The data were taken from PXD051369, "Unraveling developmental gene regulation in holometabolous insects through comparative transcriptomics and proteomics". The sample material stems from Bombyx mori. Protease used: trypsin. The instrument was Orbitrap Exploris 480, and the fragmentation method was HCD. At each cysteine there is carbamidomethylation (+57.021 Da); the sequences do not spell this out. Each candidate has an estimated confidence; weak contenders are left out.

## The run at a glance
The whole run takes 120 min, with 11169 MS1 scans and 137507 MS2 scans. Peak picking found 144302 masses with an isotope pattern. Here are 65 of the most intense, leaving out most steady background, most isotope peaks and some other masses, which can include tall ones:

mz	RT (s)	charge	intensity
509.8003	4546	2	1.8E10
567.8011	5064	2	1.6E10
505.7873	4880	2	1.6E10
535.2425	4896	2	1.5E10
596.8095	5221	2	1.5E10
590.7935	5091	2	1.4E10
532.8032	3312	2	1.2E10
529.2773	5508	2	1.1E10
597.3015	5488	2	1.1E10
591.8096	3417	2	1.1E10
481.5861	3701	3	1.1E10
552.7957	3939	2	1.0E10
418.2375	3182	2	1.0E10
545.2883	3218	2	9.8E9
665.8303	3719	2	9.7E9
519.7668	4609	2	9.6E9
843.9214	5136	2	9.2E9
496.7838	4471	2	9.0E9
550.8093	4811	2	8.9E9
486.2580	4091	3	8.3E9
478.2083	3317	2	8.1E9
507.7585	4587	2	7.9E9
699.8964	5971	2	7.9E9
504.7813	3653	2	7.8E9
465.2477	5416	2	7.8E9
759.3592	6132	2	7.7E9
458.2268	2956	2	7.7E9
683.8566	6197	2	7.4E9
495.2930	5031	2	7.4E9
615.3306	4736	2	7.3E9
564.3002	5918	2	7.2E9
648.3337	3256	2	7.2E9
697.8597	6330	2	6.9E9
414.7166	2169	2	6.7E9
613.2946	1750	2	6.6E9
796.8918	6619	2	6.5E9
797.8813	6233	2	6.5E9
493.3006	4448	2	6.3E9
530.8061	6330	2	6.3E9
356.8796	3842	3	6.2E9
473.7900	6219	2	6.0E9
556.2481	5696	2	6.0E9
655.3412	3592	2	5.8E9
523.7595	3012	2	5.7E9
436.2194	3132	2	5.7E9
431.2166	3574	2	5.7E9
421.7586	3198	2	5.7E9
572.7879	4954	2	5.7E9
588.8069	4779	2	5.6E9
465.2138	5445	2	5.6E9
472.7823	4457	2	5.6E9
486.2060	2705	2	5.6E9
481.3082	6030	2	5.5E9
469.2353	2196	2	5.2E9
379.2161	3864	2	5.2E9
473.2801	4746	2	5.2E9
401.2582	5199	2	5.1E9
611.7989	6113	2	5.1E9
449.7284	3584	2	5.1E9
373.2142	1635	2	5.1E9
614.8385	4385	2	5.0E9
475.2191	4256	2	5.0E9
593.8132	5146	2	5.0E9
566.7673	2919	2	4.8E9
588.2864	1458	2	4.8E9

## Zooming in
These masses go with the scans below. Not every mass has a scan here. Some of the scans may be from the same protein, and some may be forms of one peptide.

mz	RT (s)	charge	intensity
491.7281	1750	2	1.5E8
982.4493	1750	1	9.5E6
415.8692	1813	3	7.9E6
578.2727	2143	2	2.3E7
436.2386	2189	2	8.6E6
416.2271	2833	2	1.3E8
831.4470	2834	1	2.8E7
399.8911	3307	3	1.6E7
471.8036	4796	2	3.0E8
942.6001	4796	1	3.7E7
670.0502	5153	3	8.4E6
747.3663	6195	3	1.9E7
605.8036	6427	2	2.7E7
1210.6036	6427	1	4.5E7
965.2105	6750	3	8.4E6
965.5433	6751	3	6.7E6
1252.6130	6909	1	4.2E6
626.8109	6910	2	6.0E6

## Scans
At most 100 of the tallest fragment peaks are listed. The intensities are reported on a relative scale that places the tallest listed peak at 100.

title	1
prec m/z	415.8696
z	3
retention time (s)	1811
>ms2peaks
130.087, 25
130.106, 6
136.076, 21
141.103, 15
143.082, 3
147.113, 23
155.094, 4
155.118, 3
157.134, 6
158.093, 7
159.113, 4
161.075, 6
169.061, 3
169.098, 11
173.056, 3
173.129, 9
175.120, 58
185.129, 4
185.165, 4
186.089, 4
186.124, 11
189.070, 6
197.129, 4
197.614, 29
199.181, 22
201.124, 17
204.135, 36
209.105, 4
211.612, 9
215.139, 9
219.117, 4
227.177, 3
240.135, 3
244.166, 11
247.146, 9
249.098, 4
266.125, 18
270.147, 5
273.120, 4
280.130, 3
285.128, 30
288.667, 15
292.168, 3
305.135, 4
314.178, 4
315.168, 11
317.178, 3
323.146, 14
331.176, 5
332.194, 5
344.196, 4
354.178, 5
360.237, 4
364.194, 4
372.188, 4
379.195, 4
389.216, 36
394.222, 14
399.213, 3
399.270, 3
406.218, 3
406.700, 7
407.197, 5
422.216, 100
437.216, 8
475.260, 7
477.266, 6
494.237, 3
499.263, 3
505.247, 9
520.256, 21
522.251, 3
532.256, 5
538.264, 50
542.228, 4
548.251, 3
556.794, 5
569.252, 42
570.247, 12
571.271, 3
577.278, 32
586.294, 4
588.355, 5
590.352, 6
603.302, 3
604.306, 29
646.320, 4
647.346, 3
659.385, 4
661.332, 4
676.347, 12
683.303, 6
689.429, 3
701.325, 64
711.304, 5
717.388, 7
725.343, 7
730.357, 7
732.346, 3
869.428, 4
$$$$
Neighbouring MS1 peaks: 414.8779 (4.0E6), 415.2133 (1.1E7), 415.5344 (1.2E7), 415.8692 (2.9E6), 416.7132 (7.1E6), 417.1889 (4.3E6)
Leading candidate: no peptide assigned

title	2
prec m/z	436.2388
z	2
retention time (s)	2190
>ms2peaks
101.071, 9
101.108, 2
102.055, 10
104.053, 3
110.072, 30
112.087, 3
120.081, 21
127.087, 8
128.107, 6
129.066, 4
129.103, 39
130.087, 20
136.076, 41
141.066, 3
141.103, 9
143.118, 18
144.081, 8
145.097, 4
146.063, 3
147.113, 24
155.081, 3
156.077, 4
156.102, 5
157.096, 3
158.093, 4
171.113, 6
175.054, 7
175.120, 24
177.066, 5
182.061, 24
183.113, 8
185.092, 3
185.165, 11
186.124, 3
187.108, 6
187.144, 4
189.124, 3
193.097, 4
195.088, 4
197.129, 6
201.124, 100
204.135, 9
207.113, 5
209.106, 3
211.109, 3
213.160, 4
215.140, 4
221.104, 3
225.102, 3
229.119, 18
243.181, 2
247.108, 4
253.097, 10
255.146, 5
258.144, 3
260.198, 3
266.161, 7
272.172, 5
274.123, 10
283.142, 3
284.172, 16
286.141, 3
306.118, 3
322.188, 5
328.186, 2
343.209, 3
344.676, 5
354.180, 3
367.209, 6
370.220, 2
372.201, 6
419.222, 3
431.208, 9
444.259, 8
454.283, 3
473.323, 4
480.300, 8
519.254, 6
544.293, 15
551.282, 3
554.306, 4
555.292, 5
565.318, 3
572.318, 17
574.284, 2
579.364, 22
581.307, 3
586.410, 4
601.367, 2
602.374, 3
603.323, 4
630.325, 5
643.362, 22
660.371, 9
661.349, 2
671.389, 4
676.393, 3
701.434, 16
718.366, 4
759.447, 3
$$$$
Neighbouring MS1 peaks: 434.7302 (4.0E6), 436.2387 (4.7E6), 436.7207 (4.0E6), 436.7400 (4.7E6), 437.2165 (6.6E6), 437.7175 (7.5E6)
Leading candidate: DIVLM[Oxidation]HK
Confidence: medium
From: Dipeptidyl peptidase 3 (101739960, A0A8R1WH64), if the peptide is right
Ions assigned: y1 (147.113) | y2 (284.172) | y3 (431.208) | y4 (544.293) | y5 (643.362) | y5(2+) (322.188) | b2 (229.119) | b3 (328.186) | y1-H2O (129.103) | y1-NH3 (130.087) | y2-H2O (266.161) | y3-CH4SO (367.209) | y5-CH4SO (579.364) | b2-H2O (211.109) | b6-H2O(2+) (354.180) | a2 (201.124) | imm(K) (101.108) | imm(M) (104.053) | imm(H) (110.072)

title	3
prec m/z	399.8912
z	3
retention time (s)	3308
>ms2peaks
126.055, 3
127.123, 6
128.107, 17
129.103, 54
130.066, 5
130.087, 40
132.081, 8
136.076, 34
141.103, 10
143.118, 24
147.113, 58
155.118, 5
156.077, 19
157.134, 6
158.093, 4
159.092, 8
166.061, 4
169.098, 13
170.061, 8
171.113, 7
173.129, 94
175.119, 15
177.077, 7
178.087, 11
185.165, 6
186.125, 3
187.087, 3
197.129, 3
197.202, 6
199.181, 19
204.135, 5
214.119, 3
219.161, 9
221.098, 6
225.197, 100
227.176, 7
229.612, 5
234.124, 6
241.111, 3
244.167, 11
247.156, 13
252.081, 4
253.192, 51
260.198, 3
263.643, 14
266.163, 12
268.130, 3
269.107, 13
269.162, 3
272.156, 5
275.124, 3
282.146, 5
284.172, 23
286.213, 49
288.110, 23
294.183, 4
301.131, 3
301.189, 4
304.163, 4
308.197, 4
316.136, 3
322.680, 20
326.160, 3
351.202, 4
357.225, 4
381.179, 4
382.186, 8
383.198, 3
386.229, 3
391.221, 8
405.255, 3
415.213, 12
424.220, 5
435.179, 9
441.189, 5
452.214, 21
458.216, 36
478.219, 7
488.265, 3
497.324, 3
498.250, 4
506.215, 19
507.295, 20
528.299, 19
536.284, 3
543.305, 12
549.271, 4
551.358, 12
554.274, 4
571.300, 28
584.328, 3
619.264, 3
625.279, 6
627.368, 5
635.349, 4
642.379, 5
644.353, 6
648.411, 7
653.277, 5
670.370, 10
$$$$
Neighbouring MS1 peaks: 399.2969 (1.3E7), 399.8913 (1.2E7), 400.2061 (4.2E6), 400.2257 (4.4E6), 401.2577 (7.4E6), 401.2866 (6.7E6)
Leading candidate: WRDIVLMHK
Confidence: high
From: Dipeptidyl peptidase 3 (101739960, A0A8R1WH64)
Ions assigned: y1 (147.113) | y2 (284.172) | y3 (415.213) | y4 (528.299) | y5 (627.368) | b3 (458.216) | b3(2+) (229.612) | b4 (571.300) | b5 (670.370) | y1-H2O (129.103) | y1-NH3 (130.087) | y2-H2O (266.163) | b2-NH3 (326.160) | b3-NH3 (441.189) | b3-NH3(2+) (221.098) | b4-NH3 (554.274) | a4 (543.305) | imm(W) (159.092)

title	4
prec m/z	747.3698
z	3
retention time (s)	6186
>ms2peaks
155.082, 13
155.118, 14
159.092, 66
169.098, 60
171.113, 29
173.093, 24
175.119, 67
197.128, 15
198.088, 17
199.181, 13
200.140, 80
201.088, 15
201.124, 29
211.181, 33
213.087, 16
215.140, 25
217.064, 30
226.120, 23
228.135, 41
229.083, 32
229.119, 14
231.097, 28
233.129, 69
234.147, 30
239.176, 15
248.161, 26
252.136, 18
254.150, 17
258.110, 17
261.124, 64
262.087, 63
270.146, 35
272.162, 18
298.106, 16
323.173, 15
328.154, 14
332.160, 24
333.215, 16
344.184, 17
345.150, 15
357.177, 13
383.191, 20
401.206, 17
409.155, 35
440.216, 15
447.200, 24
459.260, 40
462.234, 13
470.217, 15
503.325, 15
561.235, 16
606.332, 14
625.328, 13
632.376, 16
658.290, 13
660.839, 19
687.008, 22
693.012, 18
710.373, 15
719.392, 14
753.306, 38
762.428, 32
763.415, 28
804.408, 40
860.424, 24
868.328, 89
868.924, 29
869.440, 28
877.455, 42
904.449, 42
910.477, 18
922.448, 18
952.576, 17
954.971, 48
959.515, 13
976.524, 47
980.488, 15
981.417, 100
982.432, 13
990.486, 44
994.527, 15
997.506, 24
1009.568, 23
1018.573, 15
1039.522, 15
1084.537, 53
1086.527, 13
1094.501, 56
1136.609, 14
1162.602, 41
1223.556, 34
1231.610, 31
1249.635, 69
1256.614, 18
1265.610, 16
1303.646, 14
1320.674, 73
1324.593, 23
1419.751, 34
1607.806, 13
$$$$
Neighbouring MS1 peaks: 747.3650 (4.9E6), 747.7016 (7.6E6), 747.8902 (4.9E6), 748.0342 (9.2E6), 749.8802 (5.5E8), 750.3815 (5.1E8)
Leading candidate: YPATAEGMVASWVDRFPNTK
Confidence: high
From: Dipeptidyl peptidase 3 (101739960, A0A8R1WH64)
Ions assigned: y2 (248.161) | y4 (459.260) | y5 (606.332) | y6 (762.428) | y7 (877.455) | y8 (976.524) | y9 (1162.602) | y10 (1249.635) | y10(2+) (625.328) | y11 (1320.674) | y11(2+) (660.839) | y12 (1419.751) | y12(2+) (710.373) | y14 (1607.806) | y14(2+) (804.408) | y15(2+) (868.924) | y16(2+) (904.449) | y17(2+) (954.971) | y18(2+) (990.486) | y19(3+) (693.012) | b2 (261.124) | b3 (332.160) | y3-NH3(2+) (173.093) | y7-NH3 (860.424) | y10-H2O (1231.610) | y11-NH3 (1303.646) | a2 (233.129) | internal PAT-H2O (252.136) | internal AEG (258.110) | internal PAT (270.146) | imm(W) (159.092)

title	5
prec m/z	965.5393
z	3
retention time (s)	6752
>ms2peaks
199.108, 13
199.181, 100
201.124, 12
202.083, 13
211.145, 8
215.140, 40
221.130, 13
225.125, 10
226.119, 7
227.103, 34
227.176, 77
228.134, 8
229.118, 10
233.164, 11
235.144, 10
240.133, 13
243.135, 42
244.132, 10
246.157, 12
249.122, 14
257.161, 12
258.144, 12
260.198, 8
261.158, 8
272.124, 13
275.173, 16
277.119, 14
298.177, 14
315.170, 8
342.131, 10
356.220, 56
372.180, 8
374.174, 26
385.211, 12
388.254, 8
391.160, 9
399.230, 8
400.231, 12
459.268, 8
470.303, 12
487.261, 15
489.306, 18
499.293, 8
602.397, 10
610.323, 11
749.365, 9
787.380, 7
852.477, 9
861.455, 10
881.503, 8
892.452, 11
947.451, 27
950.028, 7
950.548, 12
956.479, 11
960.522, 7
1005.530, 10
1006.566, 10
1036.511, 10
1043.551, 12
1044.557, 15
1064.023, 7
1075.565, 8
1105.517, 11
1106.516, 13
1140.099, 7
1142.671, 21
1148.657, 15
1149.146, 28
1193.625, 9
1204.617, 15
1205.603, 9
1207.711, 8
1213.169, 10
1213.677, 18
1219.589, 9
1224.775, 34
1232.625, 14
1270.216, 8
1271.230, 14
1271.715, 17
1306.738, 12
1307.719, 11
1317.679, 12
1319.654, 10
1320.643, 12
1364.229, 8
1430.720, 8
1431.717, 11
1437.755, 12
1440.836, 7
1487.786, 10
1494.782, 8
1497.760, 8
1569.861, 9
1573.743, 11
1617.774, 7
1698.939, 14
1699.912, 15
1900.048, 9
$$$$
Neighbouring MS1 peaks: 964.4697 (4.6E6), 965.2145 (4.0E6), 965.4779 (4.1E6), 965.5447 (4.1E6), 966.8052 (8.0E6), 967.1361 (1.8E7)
Leading candidate: LLELEGGGLLTVEESEPGKNLLLTLQK with an M+1 precursor
Confidence: fairly high
From: Dipeptidyl peptidase 3 (101739960, A0A8R1WH64)
Ions assigned: y2 (275.173) | y3 (388.254) | y4 (489.306) | y5 (602.397) | y11 (1224.775) | y13 (1440.836) | y15 (1698.939) | y17(2+) (950.028) | y18(2+) (1006.566) | y22(2+) (1148.657) | y23(2+) (1213.169) | b2 (227.176) | b3 (356.220) | y2-H2O (257.161) | y2-NH3 (258.144) | b13-H2O (1306.738) | a2 (199.181) | internal GGL (228.134) | internal ELE (372.180) | y23(2+) 13C (1213.677)

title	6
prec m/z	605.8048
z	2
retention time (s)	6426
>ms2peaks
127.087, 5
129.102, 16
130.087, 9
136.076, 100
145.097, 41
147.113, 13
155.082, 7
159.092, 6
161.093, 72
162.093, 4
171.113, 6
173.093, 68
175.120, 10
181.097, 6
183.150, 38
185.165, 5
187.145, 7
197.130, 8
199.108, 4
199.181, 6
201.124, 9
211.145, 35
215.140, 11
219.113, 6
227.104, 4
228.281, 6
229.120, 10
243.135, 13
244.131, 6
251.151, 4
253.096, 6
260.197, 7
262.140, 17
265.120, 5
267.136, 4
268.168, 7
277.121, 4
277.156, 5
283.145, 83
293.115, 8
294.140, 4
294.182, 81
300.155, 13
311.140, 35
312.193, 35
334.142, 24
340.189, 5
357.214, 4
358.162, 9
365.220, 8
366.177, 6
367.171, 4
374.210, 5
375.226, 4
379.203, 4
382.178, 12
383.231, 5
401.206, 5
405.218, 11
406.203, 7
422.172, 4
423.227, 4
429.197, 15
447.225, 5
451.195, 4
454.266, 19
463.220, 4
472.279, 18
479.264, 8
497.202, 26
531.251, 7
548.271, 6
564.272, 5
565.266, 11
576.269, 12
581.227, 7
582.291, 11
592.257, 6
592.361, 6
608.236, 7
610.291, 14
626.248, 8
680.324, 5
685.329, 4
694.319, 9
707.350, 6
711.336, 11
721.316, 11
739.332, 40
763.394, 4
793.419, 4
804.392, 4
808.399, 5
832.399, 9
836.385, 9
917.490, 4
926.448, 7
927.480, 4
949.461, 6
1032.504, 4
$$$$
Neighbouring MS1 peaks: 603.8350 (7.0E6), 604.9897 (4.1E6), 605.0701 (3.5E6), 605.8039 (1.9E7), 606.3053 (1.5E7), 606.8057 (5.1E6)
Leading candidate: YFADLEPLTAA
Confidence: high
From: Dipeptidyl peptidase 3 (101739960, A0A8R1WH64)
Ions assigned: y2 (161.093) | y3 (262.140) | y4 (375.226) | y5 (472.279) | b2 (311.140) | b3 (382.178) | b4 (497.202) | b5 (610.291) | b6 (739.332) | b7 (836.385) | y3-H2O (244.131) | y4-H2O (357.214) | y5-H2O (454.266) | b6-H2O (721.316) | b9-H2O (1032.504) | a2 (283.145) | a5 (582.291) | a6 (711.336) | internal PLT-H2O (294.182) | internal ADL (300.155) | internal PLT (312.193) | internal FAD (334.142) | internal LEP (340.189) | internal DLE (358.162) | internal PLTA (383.231) | internal ADLE (429.197) | internal FADL (447.225) | imm(Y) (136.076)

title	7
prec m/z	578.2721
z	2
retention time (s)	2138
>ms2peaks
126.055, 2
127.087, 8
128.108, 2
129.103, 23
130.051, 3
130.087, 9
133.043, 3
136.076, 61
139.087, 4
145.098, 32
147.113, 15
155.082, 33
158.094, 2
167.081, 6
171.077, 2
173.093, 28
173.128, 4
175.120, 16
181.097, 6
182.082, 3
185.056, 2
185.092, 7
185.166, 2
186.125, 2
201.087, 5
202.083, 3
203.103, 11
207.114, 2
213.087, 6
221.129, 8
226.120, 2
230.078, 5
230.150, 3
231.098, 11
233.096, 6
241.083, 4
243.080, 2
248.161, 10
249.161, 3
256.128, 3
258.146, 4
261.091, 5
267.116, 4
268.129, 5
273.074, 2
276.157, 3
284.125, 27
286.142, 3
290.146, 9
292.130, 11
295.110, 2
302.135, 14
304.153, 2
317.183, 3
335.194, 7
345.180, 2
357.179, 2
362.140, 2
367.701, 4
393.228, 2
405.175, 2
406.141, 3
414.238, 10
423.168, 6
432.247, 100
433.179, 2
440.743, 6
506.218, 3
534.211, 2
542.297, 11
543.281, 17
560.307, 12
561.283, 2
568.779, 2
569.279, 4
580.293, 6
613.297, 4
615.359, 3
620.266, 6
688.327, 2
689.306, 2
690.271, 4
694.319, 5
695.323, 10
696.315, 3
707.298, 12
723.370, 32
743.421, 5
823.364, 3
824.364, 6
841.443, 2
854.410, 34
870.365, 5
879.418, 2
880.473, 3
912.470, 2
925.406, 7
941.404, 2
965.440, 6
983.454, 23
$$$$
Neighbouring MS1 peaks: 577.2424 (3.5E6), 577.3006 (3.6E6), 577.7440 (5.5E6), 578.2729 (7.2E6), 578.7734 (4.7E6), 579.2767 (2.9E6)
Leading candidate: ATEMYQPSTK
Confidence: high
From: Dipeptidyl peptidase 3 (101739960, A0A8R1WH64)
Ions assigned: y1 (147.113) | y2 (248.161) | y3 (335.194) | y4 (432.247) | y5 (560.307) | y6 (723.370) | y7 (854.410) | y8 (983.454) | b2 (173.093) | b3 (302.135) | b4 (433.179) | y1-H2O (129.103) | y1-NH3 (130.087) | y2-H2O (230.150) | y3-H2O (317.183) | y4-H2O (414.238) | y5-H2O (542.297) | y5-NH3 (543.281) | y8-H2O (965.440) | b2-H2O (155.082) | b3-H2O (284.125) | a2 (145.098) | internal PS-H2O (167.081) | internal PS (185.092) | internal TE-CO (203.103) | internal TE-H2O (213.087) | internal QP (226.120) | internal TE (231.098) | internal EM-CO (233.096) | internal EM-H2O (243.080) | internal EM (261.091) | internal MY-CO (267.116) | internal PST-H2O (268.129) | internal PST (286.142) | internal YQ (292.130) | internal MY (295.110) | internal TEM (362.140) | internal MYQ (423.168) | imm(Y) (136.076)

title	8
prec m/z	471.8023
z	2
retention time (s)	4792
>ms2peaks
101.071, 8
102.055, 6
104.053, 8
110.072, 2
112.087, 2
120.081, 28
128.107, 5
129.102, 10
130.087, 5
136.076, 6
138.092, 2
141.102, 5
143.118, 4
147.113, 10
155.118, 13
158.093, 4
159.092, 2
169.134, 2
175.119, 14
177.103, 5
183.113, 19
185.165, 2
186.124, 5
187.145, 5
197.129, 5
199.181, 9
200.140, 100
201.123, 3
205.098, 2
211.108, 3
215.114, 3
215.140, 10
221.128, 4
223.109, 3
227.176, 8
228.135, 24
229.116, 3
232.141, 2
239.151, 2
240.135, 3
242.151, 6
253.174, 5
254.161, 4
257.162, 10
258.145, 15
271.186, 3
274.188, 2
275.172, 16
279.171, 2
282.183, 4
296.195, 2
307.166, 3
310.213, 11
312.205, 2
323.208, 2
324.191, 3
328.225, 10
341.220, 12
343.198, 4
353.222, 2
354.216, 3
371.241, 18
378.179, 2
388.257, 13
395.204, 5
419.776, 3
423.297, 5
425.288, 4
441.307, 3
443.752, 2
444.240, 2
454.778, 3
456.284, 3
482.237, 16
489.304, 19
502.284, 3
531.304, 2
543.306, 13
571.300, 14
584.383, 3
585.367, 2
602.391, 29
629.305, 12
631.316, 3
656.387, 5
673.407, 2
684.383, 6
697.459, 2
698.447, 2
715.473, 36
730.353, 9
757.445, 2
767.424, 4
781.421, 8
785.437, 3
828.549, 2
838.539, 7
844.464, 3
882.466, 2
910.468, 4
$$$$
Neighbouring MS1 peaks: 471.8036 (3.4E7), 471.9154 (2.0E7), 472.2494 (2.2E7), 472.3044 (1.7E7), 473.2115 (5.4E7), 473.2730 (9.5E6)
Leading candidate: NLLLTLQK
Confidence: high
From: Dipeptidyl peptidase 3 (101739960, A0A8R1WH64)
Ions assigned: y1 (147.113) | y2 (275.172) | y3 (388.257) | y4 (489.304) | y5 (602.391) | y6 (715.473) | b2 (228.135) | b3 (341.220) | y1-H2O (129.102) | y1-NH3 (130.087) | y2-H2O (257.162) | y2-NH3 (258.145) | y5-H2O (584.383) | y5-NH3 (585.367) | y6-H2O (697.459) | y6-NH3 (698.447) | b2-NH3 (211.108) | b3-H2O (323.208) | b3-NH3 (324.191) | a2 (200.140) | internal LLT-H2O (310.213) | internal LLT (328.225) | internal TLQ (343.198) | internal LLLT (441.307) | internal LTLQ (456.284) | imm(Q) (101.071)

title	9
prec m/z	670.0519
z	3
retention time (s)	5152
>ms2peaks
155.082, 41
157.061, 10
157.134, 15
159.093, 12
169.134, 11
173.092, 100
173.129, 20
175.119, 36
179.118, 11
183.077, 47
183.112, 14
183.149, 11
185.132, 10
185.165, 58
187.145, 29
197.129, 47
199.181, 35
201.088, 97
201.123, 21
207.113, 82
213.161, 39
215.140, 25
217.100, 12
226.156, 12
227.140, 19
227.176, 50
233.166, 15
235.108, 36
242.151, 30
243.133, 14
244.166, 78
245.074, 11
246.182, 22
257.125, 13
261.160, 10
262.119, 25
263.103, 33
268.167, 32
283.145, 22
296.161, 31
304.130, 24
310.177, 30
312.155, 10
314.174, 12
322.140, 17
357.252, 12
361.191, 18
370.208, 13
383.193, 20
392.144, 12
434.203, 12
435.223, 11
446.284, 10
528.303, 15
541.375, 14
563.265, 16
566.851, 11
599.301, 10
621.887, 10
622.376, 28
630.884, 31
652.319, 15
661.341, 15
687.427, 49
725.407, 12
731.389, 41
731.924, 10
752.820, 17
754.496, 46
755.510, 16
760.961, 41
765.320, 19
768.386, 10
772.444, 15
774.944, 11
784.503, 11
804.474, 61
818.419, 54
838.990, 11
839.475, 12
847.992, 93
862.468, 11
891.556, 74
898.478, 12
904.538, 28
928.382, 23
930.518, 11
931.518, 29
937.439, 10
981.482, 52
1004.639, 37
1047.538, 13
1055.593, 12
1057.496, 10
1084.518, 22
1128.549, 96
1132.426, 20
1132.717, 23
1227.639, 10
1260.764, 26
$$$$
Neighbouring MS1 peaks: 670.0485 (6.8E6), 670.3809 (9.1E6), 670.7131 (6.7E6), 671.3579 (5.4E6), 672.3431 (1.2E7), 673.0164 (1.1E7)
Leading candidate: EALSSFIQQIHGRPVVVK
Confidence: high
From: U6 snRNA-associated Sm-like protein LSm6 (A0A8R2AQB2)
Ions assigned: y2 (246.182) | y3(2+) (173.129) | y5 (541.375) | y7 (754.496) | y8 (891.556) | y8(2+) (446.284) | y9 (1004.639) | y10(2+) (566.851) | y11 (1260.764) | y11(2+) (630.884) | y12(2+) (687.427) | y13(2+) (760.961) | y14(2+) (804.474) | y15(2+) (847.992) | y16(2+) (904.538) | b2 (201.088) | b3 (314.174) | b17(2+) (931.518) | y11-NH3(2+) (622.376) | y15-H2O(2+) (838.990) | y15-NH3(2+) (839.475) | b2-H2O (183.077) | b3-H2O (296.161) | b4-H2O (383.193) | a2 (173.092) | internal SSF-H2O (304.130) | internal SSF (322.140) | internal IQQ (370.208) | internal LSSF (435.223)

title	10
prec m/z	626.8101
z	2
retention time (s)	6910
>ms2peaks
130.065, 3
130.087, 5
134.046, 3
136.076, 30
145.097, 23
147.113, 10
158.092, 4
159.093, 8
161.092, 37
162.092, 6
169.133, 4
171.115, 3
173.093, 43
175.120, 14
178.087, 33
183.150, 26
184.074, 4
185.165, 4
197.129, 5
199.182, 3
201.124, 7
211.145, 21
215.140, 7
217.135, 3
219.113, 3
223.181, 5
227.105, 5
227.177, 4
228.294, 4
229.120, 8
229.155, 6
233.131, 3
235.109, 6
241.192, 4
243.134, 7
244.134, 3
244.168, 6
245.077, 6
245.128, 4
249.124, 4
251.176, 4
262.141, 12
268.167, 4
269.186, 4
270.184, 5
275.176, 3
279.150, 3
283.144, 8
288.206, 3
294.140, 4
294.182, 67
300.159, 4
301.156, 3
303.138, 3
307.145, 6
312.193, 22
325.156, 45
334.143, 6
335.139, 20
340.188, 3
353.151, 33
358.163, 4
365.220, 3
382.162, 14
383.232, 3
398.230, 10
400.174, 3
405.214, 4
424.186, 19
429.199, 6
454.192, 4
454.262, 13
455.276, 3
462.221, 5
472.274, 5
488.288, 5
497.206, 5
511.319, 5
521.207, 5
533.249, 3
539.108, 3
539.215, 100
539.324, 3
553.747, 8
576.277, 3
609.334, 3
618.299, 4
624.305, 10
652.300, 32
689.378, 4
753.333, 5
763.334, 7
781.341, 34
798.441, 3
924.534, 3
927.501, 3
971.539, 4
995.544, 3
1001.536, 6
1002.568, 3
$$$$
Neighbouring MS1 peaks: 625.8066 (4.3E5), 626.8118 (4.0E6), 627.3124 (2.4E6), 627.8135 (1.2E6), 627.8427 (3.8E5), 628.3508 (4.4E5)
Relative to scan 6, this peptide measures about 42.01 Da heavier. Recurring here: that scan's y2, y3 and y5. Shifted by that mass: that scan's b2 to 353.151, b3 to 424.186, b4 to 539.215, b5 to 652.300, b6 to 781.341.
Leading candidate: [Acetyl]-YFADLEPLTAA
Confidence: fairly high
From: Dipeptidyl peptidase 3 (101739960, A0A8R1WH64)
Ions assigned: y2 (161.092) | y3 (262.141) | y5 (472.274) | b2 (353.151) | b3 (424.186) | b4 (539.215) | b5 (652.300) | b6 (781.341) | y5-H2O (454.262) | b2-H2O (335.139) | b4-H2O (521.207) | b6-H2O (763.334) | a1 (178.087) | a2 (325.156) | a5 (624.305) | prec-NH3(2+) (618.299) | internal TA-CO (145.097) | internal TA (173.093) | internal PL-CO (183.150) | internal LT-H2O (197.129) | internal DL-CO (201.124) | internal PL (211.145) | internal LT (215.140) | internal FA (219.113) | internal EP (227.105) | internal DL (229.120) | internal LE (243.134) | internal PLT-H2O (294.182) | internal ADL (300.159) | internal PLT (312.193) | internal FAD (334.143) | internal LEP (340.188) | internal DLE (358.163) | internal PLTA (383.232) | internal ADLE (429.199) | imm(Y) (136.076)

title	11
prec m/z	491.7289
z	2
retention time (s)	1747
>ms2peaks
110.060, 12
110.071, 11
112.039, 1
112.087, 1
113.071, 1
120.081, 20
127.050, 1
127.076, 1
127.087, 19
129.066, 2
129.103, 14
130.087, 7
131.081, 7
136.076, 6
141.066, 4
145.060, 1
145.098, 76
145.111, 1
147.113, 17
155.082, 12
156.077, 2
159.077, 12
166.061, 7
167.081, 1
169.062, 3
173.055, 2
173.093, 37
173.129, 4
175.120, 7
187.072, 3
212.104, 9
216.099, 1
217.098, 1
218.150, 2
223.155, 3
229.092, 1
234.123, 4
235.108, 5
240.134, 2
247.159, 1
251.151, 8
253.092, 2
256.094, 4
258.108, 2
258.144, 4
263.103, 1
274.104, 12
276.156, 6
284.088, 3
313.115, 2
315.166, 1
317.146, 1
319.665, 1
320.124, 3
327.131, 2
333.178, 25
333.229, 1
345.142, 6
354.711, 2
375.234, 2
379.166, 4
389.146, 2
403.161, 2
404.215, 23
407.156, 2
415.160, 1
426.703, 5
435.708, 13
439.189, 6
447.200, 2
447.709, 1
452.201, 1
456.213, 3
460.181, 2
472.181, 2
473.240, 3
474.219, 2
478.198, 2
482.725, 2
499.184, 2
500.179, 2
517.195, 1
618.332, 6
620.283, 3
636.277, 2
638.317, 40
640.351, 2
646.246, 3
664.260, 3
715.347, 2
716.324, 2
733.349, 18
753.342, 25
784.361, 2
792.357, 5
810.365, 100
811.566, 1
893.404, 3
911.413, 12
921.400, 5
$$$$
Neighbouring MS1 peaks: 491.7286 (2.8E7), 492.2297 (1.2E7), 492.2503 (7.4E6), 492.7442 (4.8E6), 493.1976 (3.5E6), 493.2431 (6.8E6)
Leading candidate: ATGDFSAGEK
Confidence: high
From: Dipeptidyl peptidase 3 (101739960, A0A8R1WH64)
Ions assigned: y1 (147.113) | y2 (276.156) | y3 (333.178) | y4 (404.215) | y6 (638.317) | y6(2+) (319.665) | y7 (753.342) | y8 (810.365) | y9 (911.413) | y9(2+) (456.213) | b2 (173.093) | b4 (345.142) | y1-H2O (129.103) | y1-NH3 (130.087) | y2-H2O (258.144) | y3-H2O (315.166) | y5-H2O (473.240) | y5-NH3 (474.219) | y8-H2O (792.357) | y9-H2O (893.404) | b2-H2O (155.082) | b3-H2O (212.104) | b4-H2O (327.131) | a2 (145.098) | a4 (317.146) | prec-H2O(2+) (482.725) | internal AG (129.066) | internal TG-CO (131.081) | internal TG-H2O (141.066) | internal GD-CO (145.060) | internal TG (159.077) | internal GE-H2O (169.062) | internal GD (173.055) | internal GE (187.072) | internal SAG (216.099) | internal FS-H2O (217.098) | internal FS (235.108) | internal TGD-H2O (256.094) | internal AGE (258.108) | internal DF (263.103) | internal TGD (274.104) | internal GDF (320.124) | internal GDFS (407.156) | imm(F) (120.081)

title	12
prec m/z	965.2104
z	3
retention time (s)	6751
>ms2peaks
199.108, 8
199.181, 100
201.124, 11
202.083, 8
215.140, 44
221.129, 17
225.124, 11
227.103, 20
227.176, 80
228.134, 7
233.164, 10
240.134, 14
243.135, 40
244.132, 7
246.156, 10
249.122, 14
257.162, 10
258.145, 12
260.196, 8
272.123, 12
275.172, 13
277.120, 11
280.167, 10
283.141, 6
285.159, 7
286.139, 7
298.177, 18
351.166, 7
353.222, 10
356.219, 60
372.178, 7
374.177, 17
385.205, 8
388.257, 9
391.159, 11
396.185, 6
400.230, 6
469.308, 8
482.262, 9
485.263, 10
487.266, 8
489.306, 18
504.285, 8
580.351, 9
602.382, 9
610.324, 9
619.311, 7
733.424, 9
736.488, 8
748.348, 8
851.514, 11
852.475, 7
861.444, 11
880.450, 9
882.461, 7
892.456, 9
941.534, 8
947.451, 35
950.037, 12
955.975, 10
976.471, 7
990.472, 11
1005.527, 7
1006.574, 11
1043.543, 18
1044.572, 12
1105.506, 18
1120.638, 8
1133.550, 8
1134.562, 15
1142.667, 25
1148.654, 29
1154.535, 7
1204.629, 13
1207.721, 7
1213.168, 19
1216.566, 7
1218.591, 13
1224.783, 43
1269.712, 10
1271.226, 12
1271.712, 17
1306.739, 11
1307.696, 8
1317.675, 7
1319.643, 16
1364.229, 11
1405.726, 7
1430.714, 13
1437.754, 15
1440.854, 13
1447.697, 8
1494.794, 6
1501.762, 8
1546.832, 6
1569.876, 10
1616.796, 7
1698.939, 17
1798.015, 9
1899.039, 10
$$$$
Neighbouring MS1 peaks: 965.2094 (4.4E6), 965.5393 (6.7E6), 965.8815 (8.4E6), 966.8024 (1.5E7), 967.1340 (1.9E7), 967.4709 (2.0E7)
Compared with scan 8, this peptide measures about 1951.02 Da heavier. The peaks in common include that scan's y2, y3, y4 and y5.
Leading candidate: LLELEGGGLLTVEESEPGKNLLLTLQK
Confidence: high
From: Dipeptidyl peptidase 3 (101739960, A0A8R1WH64)
Ions assigned: y2 (275.172) | y3 (388.257) | y4 (489.306) | y5 (602.382) | y11 (1224.783) | y13 (1440.854) | y14 (1569.876) | y15 (1698.939) | y16 (1798.015) | y17 (1899.039) | y17(2+) (950.037) | y18(2+) (1006.574) | y22(2+) (1148.654) | y23(2+) (1213.168) | y24(2+) (1269.712) | b2 (227.176) | b3 (356.219) | b4 (469.308) | y2-H2O (257.162) | y2-NH3 (258.145) | y17-NH3(2+) (941.534) | b13-H2O (1306.739) | a2 (199.181) | internal GGL (228.134) | internal GGGL (285.159) | internal ELE (372.178) | internal LELE (485.263)
Probable second peptide in the scan: LTTFFENFEFDASNSVYFSKEEIK, 3+, precursor 964.80. Ions: b2 (215.140) | y2 (260.196) | b5 (610.324) | y8 (1043.543) | y13 (1501.762) | y14 (1616.796)

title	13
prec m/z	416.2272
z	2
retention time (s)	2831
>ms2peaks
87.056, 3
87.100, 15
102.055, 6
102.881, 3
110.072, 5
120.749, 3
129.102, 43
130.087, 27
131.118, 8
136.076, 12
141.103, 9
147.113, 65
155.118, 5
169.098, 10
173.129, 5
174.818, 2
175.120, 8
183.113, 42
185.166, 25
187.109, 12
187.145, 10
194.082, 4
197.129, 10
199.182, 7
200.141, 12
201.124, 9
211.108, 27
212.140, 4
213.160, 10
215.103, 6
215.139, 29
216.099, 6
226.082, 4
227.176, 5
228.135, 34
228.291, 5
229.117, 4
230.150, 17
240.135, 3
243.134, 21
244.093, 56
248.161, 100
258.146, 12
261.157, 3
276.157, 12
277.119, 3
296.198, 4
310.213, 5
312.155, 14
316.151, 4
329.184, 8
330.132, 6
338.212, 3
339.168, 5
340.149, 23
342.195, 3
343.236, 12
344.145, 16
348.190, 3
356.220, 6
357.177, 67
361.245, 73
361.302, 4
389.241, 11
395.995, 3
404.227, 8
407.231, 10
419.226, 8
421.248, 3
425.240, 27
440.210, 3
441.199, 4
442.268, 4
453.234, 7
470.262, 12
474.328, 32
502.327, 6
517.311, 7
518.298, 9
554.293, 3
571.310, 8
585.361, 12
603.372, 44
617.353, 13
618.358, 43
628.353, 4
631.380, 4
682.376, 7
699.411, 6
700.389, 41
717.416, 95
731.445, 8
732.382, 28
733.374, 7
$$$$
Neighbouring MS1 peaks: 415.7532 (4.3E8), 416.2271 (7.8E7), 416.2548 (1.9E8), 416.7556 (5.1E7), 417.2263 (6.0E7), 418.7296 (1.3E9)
Leading candidate: VDDILEK
Confidence: fairly high
From: Dipeptidyl peptidase 3 (101739960, A0A8R1WH64)
Ions assigned: y1 (147.113) | y2 (276.157) | y3 (389.241) | y4 (502.327) | y5 (617.353) | y6 (732.382) | b2 (215.103) | b3 (330.132) | y1-H2O (129.102) | y1-NH3 (130.087) | y2-H2O (258.146) | a2 (187.109) | imm(E) (102.055)
Probable second peptide in the scan: VLTLTQR, 2+, precursor 415.76. Ions: y1 (175.120) | b2 (213.160) | y3 (404.227) | y4 (517.311) | y5 (618.358) | y6 (731.445)

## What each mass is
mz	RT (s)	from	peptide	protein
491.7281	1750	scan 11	ATGDFSAGEK	Dipeptidyl peptidase 3 (A0A8R1WH64)
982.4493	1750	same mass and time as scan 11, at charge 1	ATGDFSAGEK	Dipeptidyl peptidase 3 (A0A8R1WH64)
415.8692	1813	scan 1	unknown	-
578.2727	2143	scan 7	ATEMYQPSTK	Dipeptidyl peptidase 3 (A0A8R1WH64)
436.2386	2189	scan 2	DIVLM[Oxidation]HK (uncertain)	Dipeptidyl peptidase 3 (A0A8R1WH64), if the peptide is right
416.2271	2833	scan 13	VDDILEK	Dipeptidyl peptidase 3 (A0A8R1WH64)
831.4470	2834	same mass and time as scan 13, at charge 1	VDDILEK	Dipeptidyl peptidase 3 (A0A8R1WH64)
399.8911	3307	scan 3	WRDIVLMHK	Dipeptidyl peptidase 3 (A0A8R1WH64)
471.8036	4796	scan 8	NLLLTLQK	Dipeptidyl peptidase 3 (A0A8R1WH64)
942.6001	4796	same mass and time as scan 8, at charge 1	NLLLTLQK	Dipeptidyl peptidase 3 (A0A8R1WH64)
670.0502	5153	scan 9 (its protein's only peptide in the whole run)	EALSSFIQQIHGRPVVVK	U6 snRNA-associated Sm-like protein LSm6 (A0A8R2AQB2) (rests on one peptide)
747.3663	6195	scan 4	YPATAEGMVASWVDRFPNTK	Dipeptidyl peptidase 3 (A0A8R1WH64)
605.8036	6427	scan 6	YFADLEPLTAA	Dipeptidyl peptidase 3 (A0A8R1WH64)
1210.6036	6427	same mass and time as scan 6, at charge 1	YFADLEPLTAA	Dipeptidyl peptidase 3 (A0A8R1WH64)
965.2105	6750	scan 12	LLELEGGGLLTVEESEPGKNLLLTLQK	Dipeptidyl peptidase 3 (A0A8R1WH64)
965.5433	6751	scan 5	LLELEGGGLLTVEESEPGKNLLLTLQK with an M+1 precursor	Dipeptidyl peptidase 3 (A0A8R1WH64)
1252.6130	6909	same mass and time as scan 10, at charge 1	[Acetyl]-YFADLEPLTAA	Dipeptidyl peptidase 3 (A0A8R1WH64)
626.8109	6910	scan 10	[Acetyl]-YFADLEPLTAA	Dipeptidyl peptidase 3 (A0A8R1WH64)

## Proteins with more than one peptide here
- Scans 3, 4, 5, 6, 7, 8, 10, 11, 12 and 13: 8 peptides of Dipeptidyl peptidase 3 (101739960, A0A8R1WH64). These scans cover residues 593-602, 618-644, 667-676, 691-699, 722-748 and 756-766 of its 766 residues. Scan 2 may belong here too.